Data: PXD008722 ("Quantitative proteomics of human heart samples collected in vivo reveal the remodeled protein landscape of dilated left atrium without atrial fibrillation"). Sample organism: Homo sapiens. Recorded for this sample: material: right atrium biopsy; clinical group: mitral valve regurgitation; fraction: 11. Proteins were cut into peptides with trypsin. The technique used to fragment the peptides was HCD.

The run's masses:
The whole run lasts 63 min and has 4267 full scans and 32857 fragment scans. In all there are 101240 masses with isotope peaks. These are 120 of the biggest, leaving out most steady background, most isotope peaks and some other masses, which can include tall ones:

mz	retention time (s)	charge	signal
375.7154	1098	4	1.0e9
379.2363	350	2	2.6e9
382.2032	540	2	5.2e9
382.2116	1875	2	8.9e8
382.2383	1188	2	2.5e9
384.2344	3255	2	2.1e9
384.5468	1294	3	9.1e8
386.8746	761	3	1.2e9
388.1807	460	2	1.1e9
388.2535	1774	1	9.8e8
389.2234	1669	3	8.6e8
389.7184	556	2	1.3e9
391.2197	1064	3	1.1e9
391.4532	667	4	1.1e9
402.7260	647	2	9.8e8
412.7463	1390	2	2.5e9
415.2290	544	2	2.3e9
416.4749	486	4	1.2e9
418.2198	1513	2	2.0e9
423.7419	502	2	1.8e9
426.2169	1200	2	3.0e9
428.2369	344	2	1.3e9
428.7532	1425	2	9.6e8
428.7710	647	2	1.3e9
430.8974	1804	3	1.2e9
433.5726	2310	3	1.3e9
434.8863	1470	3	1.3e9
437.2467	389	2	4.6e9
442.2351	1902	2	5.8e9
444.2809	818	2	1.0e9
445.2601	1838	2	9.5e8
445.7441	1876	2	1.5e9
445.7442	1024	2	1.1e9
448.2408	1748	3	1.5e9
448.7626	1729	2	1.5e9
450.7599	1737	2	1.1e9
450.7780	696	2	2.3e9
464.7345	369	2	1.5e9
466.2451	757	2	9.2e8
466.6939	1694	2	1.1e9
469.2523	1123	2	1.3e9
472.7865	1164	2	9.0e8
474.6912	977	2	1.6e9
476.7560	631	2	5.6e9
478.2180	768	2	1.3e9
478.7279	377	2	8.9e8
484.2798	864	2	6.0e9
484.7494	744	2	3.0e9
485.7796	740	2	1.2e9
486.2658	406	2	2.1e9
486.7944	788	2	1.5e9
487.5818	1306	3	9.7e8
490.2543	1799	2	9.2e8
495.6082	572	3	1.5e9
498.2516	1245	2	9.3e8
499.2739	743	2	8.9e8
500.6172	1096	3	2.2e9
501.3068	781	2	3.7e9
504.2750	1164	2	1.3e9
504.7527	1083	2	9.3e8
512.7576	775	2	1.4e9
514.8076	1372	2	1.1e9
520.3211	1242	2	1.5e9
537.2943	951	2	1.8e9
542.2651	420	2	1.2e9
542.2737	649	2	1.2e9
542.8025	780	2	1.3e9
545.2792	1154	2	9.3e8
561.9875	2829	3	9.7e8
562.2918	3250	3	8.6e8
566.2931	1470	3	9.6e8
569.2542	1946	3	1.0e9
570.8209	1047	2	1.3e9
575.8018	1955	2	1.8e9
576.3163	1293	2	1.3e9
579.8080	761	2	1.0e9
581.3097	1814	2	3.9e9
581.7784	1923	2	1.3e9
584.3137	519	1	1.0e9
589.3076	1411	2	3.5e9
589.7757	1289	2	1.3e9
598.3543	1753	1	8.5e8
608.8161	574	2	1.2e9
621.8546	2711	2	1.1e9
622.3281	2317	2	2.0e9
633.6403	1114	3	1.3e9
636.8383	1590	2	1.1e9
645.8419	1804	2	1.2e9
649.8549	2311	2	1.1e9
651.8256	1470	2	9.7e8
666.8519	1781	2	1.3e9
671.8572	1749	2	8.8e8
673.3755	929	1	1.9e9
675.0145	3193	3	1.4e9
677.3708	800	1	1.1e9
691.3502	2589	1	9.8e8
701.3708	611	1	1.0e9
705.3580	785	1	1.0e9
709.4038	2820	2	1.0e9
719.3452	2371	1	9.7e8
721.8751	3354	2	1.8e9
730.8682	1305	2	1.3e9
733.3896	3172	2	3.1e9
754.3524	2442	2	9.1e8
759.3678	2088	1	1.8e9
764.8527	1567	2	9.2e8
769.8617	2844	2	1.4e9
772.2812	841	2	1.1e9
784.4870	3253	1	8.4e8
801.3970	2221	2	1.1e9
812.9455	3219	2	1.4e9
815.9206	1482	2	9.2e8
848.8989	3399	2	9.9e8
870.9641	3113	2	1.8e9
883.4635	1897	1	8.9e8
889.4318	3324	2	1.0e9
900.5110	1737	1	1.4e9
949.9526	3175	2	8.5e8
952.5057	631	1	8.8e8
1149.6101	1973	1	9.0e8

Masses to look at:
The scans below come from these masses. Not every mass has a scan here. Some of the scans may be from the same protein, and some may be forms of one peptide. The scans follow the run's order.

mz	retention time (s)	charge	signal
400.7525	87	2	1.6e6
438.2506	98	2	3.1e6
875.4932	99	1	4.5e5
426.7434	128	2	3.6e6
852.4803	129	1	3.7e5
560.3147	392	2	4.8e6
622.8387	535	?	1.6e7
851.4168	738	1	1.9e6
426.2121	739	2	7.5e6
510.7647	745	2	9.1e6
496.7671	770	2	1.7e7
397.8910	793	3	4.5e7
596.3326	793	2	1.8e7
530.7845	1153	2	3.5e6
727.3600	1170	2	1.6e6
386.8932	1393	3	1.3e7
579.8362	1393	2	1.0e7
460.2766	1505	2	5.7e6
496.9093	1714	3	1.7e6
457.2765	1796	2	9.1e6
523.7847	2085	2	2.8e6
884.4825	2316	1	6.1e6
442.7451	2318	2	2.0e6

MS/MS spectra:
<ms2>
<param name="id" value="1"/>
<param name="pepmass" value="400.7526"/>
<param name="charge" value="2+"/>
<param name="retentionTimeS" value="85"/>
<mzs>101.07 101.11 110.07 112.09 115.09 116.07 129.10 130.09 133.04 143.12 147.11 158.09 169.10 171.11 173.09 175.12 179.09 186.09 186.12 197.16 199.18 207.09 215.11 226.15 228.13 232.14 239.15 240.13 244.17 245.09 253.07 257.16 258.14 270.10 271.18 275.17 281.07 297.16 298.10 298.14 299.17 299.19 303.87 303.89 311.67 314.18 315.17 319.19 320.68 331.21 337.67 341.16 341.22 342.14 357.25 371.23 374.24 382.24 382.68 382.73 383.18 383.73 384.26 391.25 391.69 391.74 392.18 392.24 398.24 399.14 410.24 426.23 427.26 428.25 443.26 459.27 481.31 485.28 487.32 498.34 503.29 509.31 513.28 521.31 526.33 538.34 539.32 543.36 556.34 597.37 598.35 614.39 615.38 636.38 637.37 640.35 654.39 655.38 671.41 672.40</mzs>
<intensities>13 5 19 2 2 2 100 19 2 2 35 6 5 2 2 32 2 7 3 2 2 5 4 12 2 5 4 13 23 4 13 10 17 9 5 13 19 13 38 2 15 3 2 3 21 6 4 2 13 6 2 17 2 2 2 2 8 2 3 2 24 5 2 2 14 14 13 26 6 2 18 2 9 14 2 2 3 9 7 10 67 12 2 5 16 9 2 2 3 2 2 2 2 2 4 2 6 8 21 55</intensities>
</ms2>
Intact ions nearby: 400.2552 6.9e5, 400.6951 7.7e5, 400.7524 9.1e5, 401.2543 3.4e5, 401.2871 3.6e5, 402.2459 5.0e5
Peptide: KGQLVQK (very strong, 99%)
Source protein: Laminin subunit alpha-4 (LAMA4, Q16363)
Peak annotations: y1 = 147.11, y2 = 275.17, y3 = 374.24, y4 = 487.32, y4 2+ = 244.17, y5 = 615.38, y6 = 672.40, b2 = 186.12, b3 = 314.18, b4 = 427.26, b5 = 526.33, b6 = 654.39, y1-H2O = 129.10, y1-NH3 = 130.09, y2-H2O = 257.16, y2-NH3 = 258.14, y5-NH3 = 598.35, y6-NH3 = 655.38, b2-NH3 = 169.10, b3-NH3 = 297.16, b4-NH3 = 410.24, b5-NH3 = 509.31, b6-H2O = 636.38, b6-NH3 = 637.37, b6-NH3 2+ = 319.19, a1 = 101.11, a5 = 498.34, precursor-NH3 2+ = 392.24, GQL internal = 299.17, QLV internal = 341.22, GQLV internal = 398.24, immonium Q = 101.07

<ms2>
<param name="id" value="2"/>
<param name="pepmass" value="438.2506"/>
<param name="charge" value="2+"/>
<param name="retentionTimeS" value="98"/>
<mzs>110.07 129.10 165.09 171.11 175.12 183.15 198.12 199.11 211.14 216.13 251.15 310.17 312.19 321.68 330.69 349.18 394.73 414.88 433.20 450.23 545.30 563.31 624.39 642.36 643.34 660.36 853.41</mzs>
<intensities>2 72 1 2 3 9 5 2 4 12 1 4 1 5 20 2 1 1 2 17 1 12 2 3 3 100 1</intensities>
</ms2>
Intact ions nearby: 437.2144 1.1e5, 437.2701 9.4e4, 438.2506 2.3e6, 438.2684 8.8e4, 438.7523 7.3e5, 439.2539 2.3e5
Peptide: SKPLTSSR (very strong, 99%)
Source protein: Ubiquitin carboxyl-terminal hydrolase 28 (USP28, Q96RU2)
Peak annotations: y1 = 175.12, y3 = 349.18, y4 = 450.23, y5 = 563.31, y6 = 660.36, y6 2+ = 330.69, y7 2+ = 394.73, b2 = 216.13, y4-NH3 = 433.20, y5-H2O = 545.30, y6-H2O = 642.36, y6-NH3 = 643.34, y6-H2O 2+ = 321.68, b2-H2O = 198.12, b2-NH3 = 199.11, PL-CO internal = 183.15, PL internal = 211.14, PLT internal = 312.19

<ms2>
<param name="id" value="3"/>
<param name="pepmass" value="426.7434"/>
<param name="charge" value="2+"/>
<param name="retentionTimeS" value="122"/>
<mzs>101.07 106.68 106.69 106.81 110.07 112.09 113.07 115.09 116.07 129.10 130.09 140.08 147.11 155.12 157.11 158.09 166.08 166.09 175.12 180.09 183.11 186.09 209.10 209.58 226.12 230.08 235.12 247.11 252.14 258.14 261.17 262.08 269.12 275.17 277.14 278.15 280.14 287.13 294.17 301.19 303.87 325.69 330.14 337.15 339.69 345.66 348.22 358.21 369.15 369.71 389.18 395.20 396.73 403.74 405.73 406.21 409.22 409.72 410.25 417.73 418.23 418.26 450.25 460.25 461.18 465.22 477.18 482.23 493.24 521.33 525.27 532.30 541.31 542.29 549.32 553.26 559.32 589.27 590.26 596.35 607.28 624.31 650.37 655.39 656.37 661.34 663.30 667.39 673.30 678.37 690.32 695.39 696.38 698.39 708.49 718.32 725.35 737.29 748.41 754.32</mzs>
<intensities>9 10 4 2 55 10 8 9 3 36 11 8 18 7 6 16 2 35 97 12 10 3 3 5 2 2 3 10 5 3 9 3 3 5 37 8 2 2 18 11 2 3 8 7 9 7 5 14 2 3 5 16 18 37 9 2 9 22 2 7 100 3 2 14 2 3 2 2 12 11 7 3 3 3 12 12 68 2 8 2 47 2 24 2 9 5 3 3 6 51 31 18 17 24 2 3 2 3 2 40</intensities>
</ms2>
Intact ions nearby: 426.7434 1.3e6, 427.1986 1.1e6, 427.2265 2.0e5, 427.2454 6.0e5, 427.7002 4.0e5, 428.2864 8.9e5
Peptide: HRVGVER (very strong, 98%)
Source protein: Endoplasmic reticulum metallopeptidase 1 (ERMP1, Q7Z2K6)
Peak annotations: y1 = 175.12, y4 = 460.25, y5 = 559.32, y6 2+ = 358.21, b2 = 294.17, b4 = 450.25, b5 = 549.32, b5 2+ = 275.17, b6 = 678.37, b6 2+ = 339.69, y1-H2O = 157.11, y1-NH3 = 158.09, y2-NH3 = 287.13, y5-H2O = 541.31, y5-NH3 = 542.29, y6-NH3 = 698.39, b2-NH3 = 277.14, b5-NH3 = 532.30, b6-NH3 = 661.34, a5 = 521.33, a6 = 650.37, precursor-H2O 2+ = 417.73, precursor-NH3 2+ = 418.23, immonium H = 110.07, immonium R-NH3 = 112.09
Looks chimeric with: VM[Oxidation]NSQMK, 2+, precursor 427.20. Ions: y1 = 147.11, b2 = 247.11, y2 = 278.15, y3 = 406.21, y4 = 493.24, y5 = 607.28, y6 = 754.32

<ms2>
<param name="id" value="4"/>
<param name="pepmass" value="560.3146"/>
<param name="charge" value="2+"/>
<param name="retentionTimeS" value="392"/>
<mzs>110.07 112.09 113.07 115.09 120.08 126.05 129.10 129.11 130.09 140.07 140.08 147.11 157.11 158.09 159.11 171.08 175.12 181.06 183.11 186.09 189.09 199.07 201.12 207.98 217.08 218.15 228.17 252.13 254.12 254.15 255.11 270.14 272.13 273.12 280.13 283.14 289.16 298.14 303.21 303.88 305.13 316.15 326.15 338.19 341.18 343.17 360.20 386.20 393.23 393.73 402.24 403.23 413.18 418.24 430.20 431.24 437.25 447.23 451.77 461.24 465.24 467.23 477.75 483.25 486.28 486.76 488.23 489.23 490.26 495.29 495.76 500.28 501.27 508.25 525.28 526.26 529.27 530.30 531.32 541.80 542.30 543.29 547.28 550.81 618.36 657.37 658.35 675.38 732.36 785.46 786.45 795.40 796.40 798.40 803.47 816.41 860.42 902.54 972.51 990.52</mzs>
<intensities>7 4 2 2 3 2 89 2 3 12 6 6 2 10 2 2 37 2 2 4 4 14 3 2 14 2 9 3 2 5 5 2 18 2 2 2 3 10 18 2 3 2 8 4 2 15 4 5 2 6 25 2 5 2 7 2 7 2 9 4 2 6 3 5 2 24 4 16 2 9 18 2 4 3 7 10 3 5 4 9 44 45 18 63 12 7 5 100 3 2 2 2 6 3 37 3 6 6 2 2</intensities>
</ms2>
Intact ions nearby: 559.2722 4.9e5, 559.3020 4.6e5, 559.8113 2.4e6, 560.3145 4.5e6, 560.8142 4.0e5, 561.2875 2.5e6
Peptide: ESVKGSLDRK selected as M+1 (very strong, 99%)
Source protein: DCN1-like protein 1 (DCUN1D1, Q96GG9)
Peak annotations: y1 = 147.11, y2 = 303.21, y3 = 418.24, y4 = 531.32, y5 = 618.36, y6 = 675.38, y6 2+ = 338.19, y7 = 803.47, y7 2+ = 402.24, y8 = 902.54, y8 2+ = 451.77, y9 2+ = 495.29, b2 = 217.08, b3 = 316.15, b5 = 501.27, b8 = 816.41, b9 = 972.51, b9 2+ = 486.76, y1-H2O = 129.10, y1-NH3 = 130.09, y6-H2O = 657.37, y6-NH3 = 658.35, y7-H2O = 785.46, y7-NH3 = 786.45, y7-H2O 2+ = 393.23, y7-NH3 2+ = 393.73, y9-H2O 2+ = 486.28, b2-H2O = 199.07, b3-H2O = 298.14, b5-H2O = 483.25, b8-H2O = 798.40, b9-H2O 2+ = 477.75, a2 = 189.09, precursor-H2O 2+ = 550.81, SL-H2O internal = 183.11, SL internal = 201.12, VK internal = 228.17, DR internal = 272.13, immonium R-NH3 = 112.09, immonium R = 129.11

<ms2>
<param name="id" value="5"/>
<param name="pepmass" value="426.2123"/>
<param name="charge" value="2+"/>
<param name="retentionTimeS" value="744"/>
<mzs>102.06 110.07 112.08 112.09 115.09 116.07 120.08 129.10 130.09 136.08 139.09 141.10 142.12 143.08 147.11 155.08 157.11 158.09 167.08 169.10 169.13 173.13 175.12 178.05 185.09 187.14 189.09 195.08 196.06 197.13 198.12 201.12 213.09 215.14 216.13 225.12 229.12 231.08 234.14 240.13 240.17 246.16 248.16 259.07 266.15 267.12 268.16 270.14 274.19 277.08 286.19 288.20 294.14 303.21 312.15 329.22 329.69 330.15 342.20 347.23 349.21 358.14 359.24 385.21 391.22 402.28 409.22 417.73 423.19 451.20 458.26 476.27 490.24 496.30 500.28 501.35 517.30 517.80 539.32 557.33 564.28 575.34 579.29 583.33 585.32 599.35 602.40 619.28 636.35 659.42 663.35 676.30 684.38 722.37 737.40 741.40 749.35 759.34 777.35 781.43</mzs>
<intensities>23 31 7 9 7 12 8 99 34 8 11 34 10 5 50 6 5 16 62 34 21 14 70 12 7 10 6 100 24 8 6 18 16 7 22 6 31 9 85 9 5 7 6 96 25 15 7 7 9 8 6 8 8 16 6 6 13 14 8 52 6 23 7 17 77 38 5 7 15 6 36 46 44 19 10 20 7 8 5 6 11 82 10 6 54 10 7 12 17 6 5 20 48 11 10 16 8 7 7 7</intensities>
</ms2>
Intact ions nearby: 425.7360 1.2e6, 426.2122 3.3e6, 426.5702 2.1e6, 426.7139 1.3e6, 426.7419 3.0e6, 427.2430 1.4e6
Peptide: EM[Oxidation]VELSK (very strong, 99%)
Source protein: Vacuolar protein-sorting-associated protein 36 (VPS36, Q86VN1)
Peak annotations: y1 = 147.11, y2 = 234.14, y3 = 347.23, y4 = 476.27, y5 = 575.34, y6 = 722.37, b2 = 277.08, y1-H2O = 129.10, y1-NH3 = 130.09, y2-H2O = 216.13, y3-H2O = 329.22, y4-H2O = 458.26, y5-H2O = 557.33, b2-CH4SO = 213.09, b2-H2O = 259.07, b3-CH4SO = 312.15, b3-H2O = 358.14, a1 = 102.06, VEL internal = 342.20

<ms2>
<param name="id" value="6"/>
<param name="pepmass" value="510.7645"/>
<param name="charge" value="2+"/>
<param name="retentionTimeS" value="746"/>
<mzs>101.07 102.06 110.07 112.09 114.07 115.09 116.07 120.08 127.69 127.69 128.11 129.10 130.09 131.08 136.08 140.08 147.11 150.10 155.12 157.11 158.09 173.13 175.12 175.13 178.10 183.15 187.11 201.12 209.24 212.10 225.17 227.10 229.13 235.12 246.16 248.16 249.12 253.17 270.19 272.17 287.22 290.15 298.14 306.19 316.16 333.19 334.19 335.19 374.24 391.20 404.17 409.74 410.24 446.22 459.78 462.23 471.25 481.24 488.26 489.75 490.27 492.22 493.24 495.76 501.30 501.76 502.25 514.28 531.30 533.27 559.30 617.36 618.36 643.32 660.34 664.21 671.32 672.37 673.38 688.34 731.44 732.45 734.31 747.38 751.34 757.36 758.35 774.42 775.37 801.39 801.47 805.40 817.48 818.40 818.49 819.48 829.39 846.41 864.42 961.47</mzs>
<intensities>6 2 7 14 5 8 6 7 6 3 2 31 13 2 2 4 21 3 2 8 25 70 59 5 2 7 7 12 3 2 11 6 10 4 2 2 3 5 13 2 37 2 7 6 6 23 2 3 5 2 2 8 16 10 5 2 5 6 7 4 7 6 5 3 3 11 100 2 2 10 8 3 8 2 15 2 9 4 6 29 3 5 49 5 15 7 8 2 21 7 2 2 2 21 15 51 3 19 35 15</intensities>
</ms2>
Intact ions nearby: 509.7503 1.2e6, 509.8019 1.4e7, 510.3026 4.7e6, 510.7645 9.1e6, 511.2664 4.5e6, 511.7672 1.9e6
Peptide: RLW[Dioxidation]AESAR (strong, 90%)
Source protein: Retinol dehydrogenase 13 (RDH13, Q8NBN7)
Peak annotations: y1 = 175.12, y2 = 246.16, y3 = 333.19, y4 = 462.23, y5 = 533.27, y6 = 751.34, y7 = 864.42, b2 = 270.19, b3 = 488.26, b4 = 559.30, b5 = 688.34, b6 = 775.37, b7 = 846.41, y1-H2O = 157.11, y1-NH3 = 158.09, y2-NH3 = 229.13, y3-NH3 = 316.16, y6-NH3 = 734.31, b2-NH3 = 253.17, b5-NH3 = 671.32, b6-H2O = 757.36, b6-NH3 = 758.35, b7-NH3 = 829.39, a4 = 531.30, a5 = 660.34, a6 = 747.38, precursor-H2O 2+ = 501.76, precursor-NH3 2+ = 502.25, immonium E = 102.06, immonium R-NH3 = 112.09

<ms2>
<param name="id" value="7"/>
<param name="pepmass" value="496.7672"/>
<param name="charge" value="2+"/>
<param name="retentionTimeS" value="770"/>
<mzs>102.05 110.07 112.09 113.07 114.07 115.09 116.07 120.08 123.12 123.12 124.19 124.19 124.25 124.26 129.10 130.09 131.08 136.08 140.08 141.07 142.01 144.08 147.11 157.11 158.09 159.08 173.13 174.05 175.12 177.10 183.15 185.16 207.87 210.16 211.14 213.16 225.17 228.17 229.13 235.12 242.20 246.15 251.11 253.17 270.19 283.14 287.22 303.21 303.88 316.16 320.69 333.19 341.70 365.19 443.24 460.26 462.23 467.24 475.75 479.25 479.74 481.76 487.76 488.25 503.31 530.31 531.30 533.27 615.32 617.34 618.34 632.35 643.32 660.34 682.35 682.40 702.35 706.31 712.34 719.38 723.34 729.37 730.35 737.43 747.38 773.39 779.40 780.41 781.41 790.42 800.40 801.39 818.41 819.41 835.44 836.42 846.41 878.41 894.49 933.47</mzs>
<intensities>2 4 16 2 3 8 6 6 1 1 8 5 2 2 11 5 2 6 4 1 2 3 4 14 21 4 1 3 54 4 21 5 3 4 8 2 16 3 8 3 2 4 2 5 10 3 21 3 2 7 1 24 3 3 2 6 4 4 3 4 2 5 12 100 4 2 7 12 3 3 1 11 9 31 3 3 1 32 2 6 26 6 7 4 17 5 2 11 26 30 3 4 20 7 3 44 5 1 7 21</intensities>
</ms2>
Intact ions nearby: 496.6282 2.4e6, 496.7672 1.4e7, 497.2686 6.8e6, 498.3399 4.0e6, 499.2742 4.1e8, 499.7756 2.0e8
Compared with scan 6, this peptide measures about 27.99 Da lighter. The peaks in common include that scan's b2, y1, y2, y3, y4 and y5. Shifted by that mass: that scan's b3 to 460.26, b4 to 531.30, b5 to 660.34, b6 to 747.38, b7 to 818.41.
Peptide: RLW[Trp->Kynurenin]AESAR (strong, 90%)
Source protein: Retinol dehydrogenase 13 (RDH13, Q8NBN7)
Peak annotations: y1 = 175.12, y2 = 246.15, y3 = 333.19, y4 = 462.23, y5 = 533.27, y6 = 723.34, y7 = 836.42, b2 = 270.19, b3 = 460.26, b4 = 531.30, b5 = 660.34, b6 = 747.38, b7 = 818.41, y1-H2O = 157.11, y1-NH3 = 158.09, y2-NH3 = 229.13, y3-NH3 = 316.16, y6-NH3 = 706.31, y7-NH3 = 819.41, b2-NH3 = 253.17, b3-NH3 = 443.24, b5-NH3 = 643.32, b6-H2O = 729.37, b6-NH3 = 730.35, b6-H2O 2+ = 365.19, b7-H2O = 800.40, b7-NH3 = 801.39, a2 = 242.20, a4 = 503.31, a5 = 632.35, a6 = 719.38, a7 = 790.42, precursor-H2O 2+ = 487.76, precursor-NH3 2+ = 488.25, SA-CO internal = 131.08, SA-H2O internal = 141.07, SA internal = 159.08, immonium E = 102.05, immonium R-NH3 = 112.09

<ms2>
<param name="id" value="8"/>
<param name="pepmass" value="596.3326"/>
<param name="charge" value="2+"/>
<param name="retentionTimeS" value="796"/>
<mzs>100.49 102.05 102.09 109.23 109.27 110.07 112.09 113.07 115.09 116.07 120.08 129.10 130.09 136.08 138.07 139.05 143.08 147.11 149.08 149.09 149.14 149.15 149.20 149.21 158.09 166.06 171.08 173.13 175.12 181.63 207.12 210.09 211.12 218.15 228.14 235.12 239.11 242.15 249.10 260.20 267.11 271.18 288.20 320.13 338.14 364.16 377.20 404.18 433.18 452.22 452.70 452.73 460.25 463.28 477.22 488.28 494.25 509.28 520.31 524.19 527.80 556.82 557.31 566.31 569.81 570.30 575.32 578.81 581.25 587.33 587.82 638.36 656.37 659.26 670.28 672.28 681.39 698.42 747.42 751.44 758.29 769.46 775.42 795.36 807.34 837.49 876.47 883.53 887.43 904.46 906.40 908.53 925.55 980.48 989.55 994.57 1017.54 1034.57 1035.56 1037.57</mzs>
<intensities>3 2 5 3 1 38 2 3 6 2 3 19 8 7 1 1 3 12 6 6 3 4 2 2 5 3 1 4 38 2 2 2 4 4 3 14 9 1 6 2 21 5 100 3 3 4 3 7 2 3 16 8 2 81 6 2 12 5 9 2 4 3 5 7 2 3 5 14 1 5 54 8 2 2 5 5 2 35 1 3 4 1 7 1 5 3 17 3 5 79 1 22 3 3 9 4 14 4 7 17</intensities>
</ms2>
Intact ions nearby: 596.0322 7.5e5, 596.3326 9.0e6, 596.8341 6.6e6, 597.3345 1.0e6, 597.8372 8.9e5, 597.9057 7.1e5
Peptide: HEARPLAELR (very strong, 99%)
Source protein: Protein PML (PML, P29590)
Peak annotations: y1 = 175.12, y2 = 288.20, y4 = 488.28, y6 = 698.42, y8 = 925.55, y8 2+ = 463.28, y9 2+ = 527.80, b2 = 267.11, b3 = 338.14, b4 = 494.25, b7 = 775.42, b8 = 904.46, b8 2+ = 452.73, b9 = 1017.54, b9 2+ = 509.28, y1-NH3 = 158.09, y2-NH3 = 271.18, y6-NH3 = 681.39, y7-NH3 = 837.49, y8-NH3 = 908.53, y9-NH3 = 1037.57, b2-H2O = 249.10, b3-H2O = 320.13, b4-NH3 = 477.22, b8-NH3 = 887.43, a2 = 239.11, a7 = 747.42, a8 = 876.47, a9 = 989.55, precursor-H2O 2+ = 587.33, precursor-NH3 2+ = 587.82, AR internal = 228.14, immonium E = 102.05, immonium H = 110.07, immonium R-NH3 = 112.09

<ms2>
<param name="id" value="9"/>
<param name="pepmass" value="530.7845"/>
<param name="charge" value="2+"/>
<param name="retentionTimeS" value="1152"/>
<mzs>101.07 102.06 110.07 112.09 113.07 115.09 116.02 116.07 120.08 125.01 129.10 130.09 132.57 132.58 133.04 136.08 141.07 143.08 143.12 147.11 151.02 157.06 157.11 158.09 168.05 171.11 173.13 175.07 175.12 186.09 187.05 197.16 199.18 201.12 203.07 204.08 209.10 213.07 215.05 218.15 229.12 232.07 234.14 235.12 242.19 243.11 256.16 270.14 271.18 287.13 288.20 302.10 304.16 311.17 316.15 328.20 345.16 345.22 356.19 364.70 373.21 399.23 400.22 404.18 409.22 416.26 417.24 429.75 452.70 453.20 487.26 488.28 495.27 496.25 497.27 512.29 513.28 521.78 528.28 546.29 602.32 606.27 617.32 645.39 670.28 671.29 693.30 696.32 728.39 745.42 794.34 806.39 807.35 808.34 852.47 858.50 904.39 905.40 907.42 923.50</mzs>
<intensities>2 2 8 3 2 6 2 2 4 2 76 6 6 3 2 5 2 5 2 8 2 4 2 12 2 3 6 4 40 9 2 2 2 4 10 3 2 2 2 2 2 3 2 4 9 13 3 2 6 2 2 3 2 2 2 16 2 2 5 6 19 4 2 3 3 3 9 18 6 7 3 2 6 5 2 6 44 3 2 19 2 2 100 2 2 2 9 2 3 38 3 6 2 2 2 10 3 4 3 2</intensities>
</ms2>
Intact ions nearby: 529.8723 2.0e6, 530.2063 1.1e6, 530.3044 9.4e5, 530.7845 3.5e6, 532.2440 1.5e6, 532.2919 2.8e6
Peptide: SDLKAELER (very strong, 99%)
Source protein: Cytoplasmic dynein 1 intermediate chain 1 (DYNC1I1, O14576)
Peak annotations: y1 = 175.12, y2 = 304.16, y3 = 417.24, y4 = 546.29, y5 = 617.32, y6 = 745.42, y6 2+ = 373.21, y7 = 858.50, y7 2+ = 429.75, y8 2+ = 487.26, b2 = 203.07, b3 = 316.15, y1-H2O = 157.11, y1-NH3 = 158.09, y2-NH3 = 287.13, y3-H2O = 399.23, y3-NH3 = 400.22, y4-H2O = 528.28, y6-NH3 = 728.39, y6-NH3 2+ = 364.70, b5-H2O = 497.27, a2 = 175.07, precursor-H2O 2+ = 521.78, DL-CO internal = 201.12, DL internal = 229.12, LK internal = 242.19, immonium E = 102.06, immonium R-NH3 = 112.09

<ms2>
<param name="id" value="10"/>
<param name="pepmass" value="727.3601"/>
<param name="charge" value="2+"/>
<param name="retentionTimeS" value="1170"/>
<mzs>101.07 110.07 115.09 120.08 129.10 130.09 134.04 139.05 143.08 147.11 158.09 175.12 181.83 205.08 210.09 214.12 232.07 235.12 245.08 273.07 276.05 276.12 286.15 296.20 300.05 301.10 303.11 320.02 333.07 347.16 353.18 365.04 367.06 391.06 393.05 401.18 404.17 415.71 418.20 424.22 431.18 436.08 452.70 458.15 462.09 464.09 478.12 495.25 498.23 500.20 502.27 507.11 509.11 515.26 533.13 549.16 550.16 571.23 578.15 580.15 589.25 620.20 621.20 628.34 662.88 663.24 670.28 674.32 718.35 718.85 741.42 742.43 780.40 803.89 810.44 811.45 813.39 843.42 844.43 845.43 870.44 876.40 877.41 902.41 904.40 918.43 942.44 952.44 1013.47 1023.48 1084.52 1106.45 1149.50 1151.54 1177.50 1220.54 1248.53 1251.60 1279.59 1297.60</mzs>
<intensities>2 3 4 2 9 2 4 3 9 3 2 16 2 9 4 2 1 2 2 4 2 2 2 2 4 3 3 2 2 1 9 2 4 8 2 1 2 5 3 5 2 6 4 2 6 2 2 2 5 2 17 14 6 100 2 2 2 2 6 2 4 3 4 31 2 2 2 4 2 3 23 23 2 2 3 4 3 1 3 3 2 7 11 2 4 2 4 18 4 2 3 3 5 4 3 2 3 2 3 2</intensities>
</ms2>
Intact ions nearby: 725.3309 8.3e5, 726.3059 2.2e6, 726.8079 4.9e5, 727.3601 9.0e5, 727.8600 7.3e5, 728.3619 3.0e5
Peptide: [Gln->pyro-Glu]-QLQAAERGDAQQR (very strong, 99%)
Source protein: Laminin subunit alpha-4 (LAMA4, Q16363)
Peak annotations: y1 = 175.12, y4 = 502.27, y6 = 674.32, y7 2+ = 415.71, b3 = 353.18, b4 = 424.22, b5 = 495.25, b7 = 780.40, b9 = 952.44, b10 = 1023.48, b11 = 1151.54, b12 = 1279.59, y1-NH3 = 158.09, y2-NH3 = 286.15, y7-NH3 = 813.39, y8-NH3 = 942.44, y9-NH3 = 1013.47, y10-NH3 = 1084.52, a12 = 1251.60, precursor-H2O 2+ = 718.35, precursor-NH3 2+ = 718.85, immonium Q = 101.07

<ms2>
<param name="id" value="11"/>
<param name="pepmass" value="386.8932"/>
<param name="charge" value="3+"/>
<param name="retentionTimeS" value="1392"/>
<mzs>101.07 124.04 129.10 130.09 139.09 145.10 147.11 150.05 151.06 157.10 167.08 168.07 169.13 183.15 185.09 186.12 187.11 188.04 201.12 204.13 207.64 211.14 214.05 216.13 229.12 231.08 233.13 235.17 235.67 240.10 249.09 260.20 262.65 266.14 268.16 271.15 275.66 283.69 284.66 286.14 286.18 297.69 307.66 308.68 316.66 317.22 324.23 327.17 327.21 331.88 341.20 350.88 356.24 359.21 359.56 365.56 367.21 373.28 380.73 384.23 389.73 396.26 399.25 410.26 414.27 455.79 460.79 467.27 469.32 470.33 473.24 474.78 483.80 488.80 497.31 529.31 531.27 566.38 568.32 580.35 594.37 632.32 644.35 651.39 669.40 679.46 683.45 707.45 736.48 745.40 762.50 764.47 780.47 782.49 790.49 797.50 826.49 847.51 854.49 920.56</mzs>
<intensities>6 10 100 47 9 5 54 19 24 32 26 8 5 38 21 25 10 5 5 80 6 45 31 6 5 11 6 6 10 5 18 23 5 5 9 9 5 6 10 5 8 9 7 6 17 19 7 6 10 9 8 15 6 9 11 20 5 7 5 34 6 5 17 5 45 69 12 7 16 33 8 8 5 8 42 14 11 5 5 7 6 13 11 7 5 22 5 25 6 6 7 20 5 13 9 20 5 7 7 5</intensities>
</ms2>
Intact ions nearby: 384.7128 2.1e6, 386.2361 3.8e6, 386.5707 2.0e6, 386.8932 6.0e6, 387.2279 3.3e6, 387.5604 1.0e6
Peptide: TM[Oxidation]LNRIPLGK (very strong, 99%)
Source protein: L-xylulose reductase (DCXR, Q7Z4W1)
Peak annotations: y1 = 147.11, y2 = 204.13, y3 = 317.22, y4 = 414.27, y4 2+ = 207.64, y6 = 683.45, y7 = 797.50, y7 2+ = 399.25, y8 2+ = 455.79, y9 2+ = 529.31, b2 = 249.09, b5 = 632.32, b5 2+ = 316.66, b6 = 745.40, y1-H2O = 129.10, y1-NH3 = 130.09, y2-H2O = 186.12, y2-NH3 = 187.11, y4-H2O = 396.26, y7-NH3 = 780.47, y9-CH4SO 2+ = 497.31, b2-CH4SO = 185.09, b2-H2O = 231.08, b5-CH4SO = 568.32, b5-H2O 2+ = 307.66, precursor-CH4SO 3+ = 365.56, PLG internal = 268.16, IPL internal = 324.23, LNR internal = 384.23, M[Oxidation]LNR internal = 531.27

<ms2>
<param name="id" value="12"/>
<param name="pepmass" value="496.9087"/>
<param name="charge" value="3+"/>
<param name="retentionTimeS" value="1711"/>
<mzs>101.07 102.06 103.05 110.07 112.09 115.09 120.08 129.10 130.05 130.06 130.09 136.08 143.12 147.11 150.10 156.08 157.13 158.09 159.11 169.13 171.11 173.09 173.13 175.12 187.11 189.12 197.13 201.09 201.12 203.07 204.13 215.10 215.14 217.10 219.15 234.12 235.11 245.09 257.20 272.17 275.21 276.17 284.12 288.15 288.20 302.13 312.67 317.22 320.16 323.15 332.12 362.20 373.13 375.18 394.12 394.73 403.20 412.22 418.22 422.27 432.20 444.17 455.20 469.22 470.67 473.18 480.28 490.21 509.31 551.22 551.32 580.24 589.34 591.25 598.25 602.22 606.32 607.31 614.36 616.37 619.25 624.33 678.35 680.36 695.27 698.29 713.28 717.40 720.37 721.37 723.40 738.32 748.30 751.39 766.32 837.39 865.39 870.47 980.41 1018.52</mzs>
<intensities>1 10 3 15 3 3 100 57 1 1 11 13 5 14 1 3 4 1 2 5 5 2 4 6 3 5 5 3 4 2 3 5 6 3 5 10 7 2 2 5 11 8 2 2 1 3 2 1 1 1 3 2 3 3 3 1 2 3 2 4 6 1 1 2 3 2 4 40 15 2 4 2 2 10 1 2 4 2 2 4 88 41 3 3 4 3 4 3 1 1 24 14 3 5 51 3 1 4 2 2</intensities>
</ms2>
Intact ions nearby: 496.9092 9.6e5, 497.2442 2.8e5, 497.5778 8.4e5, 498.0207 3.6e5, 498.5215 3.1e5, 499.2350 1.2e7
Peptide: RMSDEFVDSFKK (very strong, 99%)
Source protein: Bcl2-associated agonist of cell death (BAD, Q92934)
Peak annotations: y1 = 147.11, y2 = 275.21, y3 = 422.27, y4 = 509.31, y5 = 624.33, y5 2+ = 312.67, y6 = 723.40, y6 2+ = 362.20, y7 = 870.47, b2 = 288.15, b3 = 375.18, b4 = 490.21, b5 = 619.25, b6 = 766.32, b7 = 865.39, b8 = 980.41, y1-H2O = 129.10, y1-NH3 = 130.09, y2-H2O = 257.20, y5-H2O = 606.32, y5-NH3 = 607.31, b4-NH3 = 473.18, b5-NH3 = 602.22, b6-H2O = 748.30, a5 = 591.25, a6 = 738.32, a7 = 837.39, VD-CO internal = 187.11, SD internal = 203.07, VD internal = 215.10, SF-H2O internal = 217.10, SF internal = 235.11, FK internal = 276.17, VDS-H2O internal = 284.12, VDS internal = 302.13, immonium E = 102.06, immonium R-NH3 = 112.09, immonium F = 120.08
Looks chimeric with: EIAEAYLGK, 2+, precursor 497.27. Ions: y2 = 204.13, y3 = 317.22, y4 = 480.28, y5 = 551.32, y6 = 680.36, y7 = 751.39

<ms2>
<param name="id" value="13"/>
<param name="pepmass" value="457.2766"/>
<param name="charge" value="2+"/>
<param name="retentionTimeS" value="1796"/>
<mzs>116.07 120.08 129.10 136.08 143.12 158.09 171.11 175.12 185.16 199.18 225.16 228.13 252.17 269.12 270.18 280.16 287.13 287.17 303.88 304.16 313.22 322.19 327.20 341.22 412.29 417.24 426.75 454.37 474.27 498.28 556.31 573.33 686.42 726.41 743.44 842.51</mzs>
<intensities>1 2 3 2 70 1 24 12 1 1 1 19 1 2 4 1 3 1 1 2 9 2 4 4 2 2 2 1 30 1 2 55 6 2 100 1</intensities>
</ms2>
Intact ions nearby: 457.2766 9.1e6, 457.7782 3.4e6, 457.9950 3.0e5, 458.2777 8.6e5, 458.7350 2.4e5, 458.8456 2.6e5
Peptide: AVGIVGIER (very strong, 99%)
Source protein: Vacuolar protein-sorting-associated protein 36 (VPS36, Q86VN1)
Peak annotations: y1 = 175.12, y2 = 304.16, y3 = 417.24, y4 = 474.27, y5 = 573.33, y5 2+ = 287.17, y6 = 686.42, y7 = 743.44, y8 = 842.51, b2 = 171.11, b3 = 228.13, b4 = 341.22, y1-NH3 = 158.09, y2-NH3 = 287.13, y5-NH3 = 556.31, y7-NH3 = 726.41, a2 = 143.12, a4 = 313.22, VGI internal = 270.18, GIVG internal = 327.20

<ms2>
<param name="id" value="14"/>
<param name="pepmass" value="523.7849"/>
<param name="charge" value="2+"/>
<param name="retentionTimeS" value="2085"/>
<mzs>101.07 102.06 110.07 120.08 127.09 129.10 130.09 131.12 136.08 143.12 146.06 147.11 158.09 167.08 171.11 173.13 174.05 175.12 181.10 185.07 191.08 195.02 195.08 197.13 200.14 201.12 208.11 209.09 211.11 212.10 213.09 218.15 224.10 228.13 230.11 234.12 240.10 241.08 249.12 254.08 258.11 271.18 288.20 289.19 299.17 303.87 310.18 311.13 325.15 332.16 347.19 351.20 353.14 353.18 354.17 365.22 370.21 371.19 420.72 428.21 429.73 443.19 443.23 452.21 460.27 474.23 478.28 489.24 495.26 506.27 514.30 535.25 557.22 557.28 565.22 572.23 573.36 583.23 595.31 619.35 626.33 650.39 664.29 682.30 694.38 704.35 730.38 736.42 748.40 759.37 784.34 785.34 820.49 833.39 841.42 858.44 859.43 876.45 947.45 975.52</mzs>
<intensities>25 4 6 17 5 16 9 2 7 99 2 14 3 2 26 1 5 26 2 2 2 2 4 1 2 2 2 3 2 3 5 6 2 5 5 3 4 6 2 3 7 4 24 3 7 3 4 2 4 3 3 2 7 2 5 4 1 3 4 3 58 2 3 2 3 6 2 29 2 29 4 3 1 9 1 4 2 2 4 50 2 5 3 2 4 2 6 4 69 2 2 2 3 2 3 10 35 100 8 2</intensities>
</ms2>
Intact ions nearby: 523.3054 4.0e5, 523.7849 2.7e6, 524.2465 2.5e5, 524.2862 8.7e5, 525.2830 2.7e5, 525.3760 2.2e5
Peptide: AVQELW[Dioxidation]LR (strong, 90%)
Source protein: Enoyl-CoA delta isomerase 1, mitochondrial (ECI1, P42126)
Peak annotations: y1 = 175.12, y2 = 288.20, y3 = 506.27, y4 = 619.35, y4 2+ = 310.18, y5 = 748.40, y6 = 876.45, y7 = 975.52, b2 = 171.11, b3 = 299.17, b4 = 428.21, y1-NH3 = 158.09, y3-NH3 = 489.24, y5-H2O = 730.38, y6-H2O = 858.44, y6-NH3 = 859.43, y6-H2O 2+ = 429.73, a2 = 143.12, a3 = 271.18, VQ-CO internal = 200.14, VQ internal = 228.13, QE-CO internal = 230.11, QE-H2O internal = 240.10, QE internal = 258.11, LW[Dioxidation] internal = 332.16, QEL-H2O internal = 353.18, QEL internal = 371.19, immonium Q = 101.07, immonium E = 102.06

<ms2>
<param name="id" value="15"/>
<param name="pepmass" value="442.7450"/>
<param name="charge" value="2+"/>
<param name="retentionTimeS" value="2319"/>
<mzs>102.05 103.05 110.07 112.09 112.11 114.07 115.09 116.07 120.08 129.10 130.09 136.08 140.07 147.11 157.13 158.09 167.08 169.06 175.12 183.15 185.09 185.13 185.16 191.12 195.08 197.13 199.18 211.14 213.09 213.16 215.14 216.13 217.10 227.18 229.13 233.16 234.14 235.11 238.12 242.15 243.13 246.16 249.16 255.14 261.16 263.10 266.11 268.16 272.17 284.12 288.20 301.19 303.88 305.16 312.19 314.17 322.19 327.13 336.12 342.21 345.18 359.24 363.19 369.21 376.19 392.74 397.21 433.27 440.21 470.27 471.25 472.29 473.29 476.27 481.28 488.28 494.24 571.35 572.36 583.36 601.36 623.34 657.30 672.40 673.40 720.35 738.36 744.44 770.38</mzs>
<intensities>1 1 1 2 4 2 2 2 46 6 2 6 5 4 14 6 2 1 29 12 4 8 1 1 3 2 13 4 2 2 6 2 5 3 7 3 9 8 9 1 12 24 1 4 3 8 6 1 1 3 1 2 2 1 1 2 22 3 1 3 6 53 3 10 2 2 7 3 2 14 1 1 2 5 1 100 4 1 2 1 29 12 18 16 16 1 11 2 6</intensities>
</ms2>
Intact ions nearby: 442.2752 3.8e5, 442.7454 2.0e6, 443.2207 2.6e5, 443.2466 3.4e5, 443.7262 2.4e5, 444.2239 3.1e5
Peptide: [Gln->pyro-Glu]-QTALELAR (very strong, 99%)
Source protein: Retinol dehydrogenase 13 (RDH13, Q8NBN7)
Peak annotations: y1 = 175.12, y2 = 246.16, y3 = 359.24, y4 = 488.28, y5 = 601.36, y5 2+ = 301.19, y6 = 672.40, b2 = 213.09, b3 = 284.12, b4 = 397.21, y1-NH3 = 158.09, y2-NH3 = 229.13, y3-NH3 = 342.21, y4-H2O = 470.27, y4-NH3 = 471.25, y5-H2O = 583.36, b2-H2O = 195.08, b3-H2O = 266.11, a2 = 185.09, a4 = 369.21, AL-CO internal = 157.13, AL internal = 185.13, LE-CO internal = 215.14, LE internal = 243.13, ALE internal = 314.17, immonium E = 102.05, immonium R-NH3 = 112.09

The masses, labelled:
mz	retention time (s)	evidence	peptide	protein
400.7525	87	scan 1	KGQLVQK	LAMA4
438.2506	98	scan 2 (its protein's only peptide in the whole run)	SKPLTSSR	USP28 (rests on one peptide)
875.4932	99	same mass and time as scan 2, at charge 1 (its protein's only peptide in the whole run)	SKPLTSSR	USP28 (rests on one peptide)
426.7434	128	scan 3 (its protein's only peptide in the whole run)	HRVGVER	ERMP1 (rests on one peptide)
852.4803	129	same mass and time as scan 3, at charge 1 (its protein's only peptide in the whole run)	HRVGVER	ERMP1 (rests on one peptide)
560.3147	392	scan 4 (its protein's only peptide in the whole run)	ESVKGSLDRK selected as M+1	DCUN1D1 (rests on one peptide)
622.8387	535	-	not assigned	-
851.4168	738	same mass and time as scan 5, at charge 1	EM[Oxidation]VELSK	VPS36
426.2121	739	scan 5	EM[Oxidation]VELSK	VPS36
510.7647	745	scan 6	RLW[Dioxidation]AESAR	RDH13
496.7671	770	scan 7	RLW[Trp->Kynurenin]AESAR	RDH13
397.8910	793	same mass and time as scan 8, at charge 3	HEARPLAELR	PML
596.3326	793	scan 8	HEARPLAELR	PML
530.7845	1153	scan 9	SDLKAELER	DYNC1I1
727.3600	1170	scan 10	[Gln->pyro-Glu]-QLQAAERGDAQQR	LAMA4
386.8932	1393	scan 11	TM[Oxidation]LNRIPLGK	DCXR
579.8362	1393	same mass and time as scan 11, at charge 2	TM[Oxidation]LNRIPLGK	DCXR
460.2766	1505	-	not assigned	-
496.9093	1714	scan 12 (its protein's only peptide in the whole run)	RMSDEFVDSFKK	BAD (rests on one peptide)
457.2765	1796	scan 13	AVGIVGIER	VPS36
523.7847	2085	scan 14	AVQELW[Dioxidation]LR	ECI1
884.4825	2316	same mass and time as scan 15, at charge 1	[Gln->pyro-Glu]-QTALELAR	RDH13
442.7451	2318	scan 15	[Gln->pyro-Glu]-QTALELAR	RDH13

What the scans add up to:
- Scans 1 and 10: 2 peptides of Laminin subunit alpha-4 (LAMA4, Q16363). These scans cover residues 366-372 and 718-730 of its 1823 residues.
- Scans 5 and 13: 2 peptides of Vacuolar protein-sorting-associated protein 36 (VPS36, Q86VN1). These scans cover residues 153-161 and 190-196 of its 386 residues.
- Scans 6, 7 and 15: 2 peptides of Retinol dehydrogenase 13 (RDH13, Q8NBN7). These scans cover residues 53-60 and 308-315 of its 331 residues.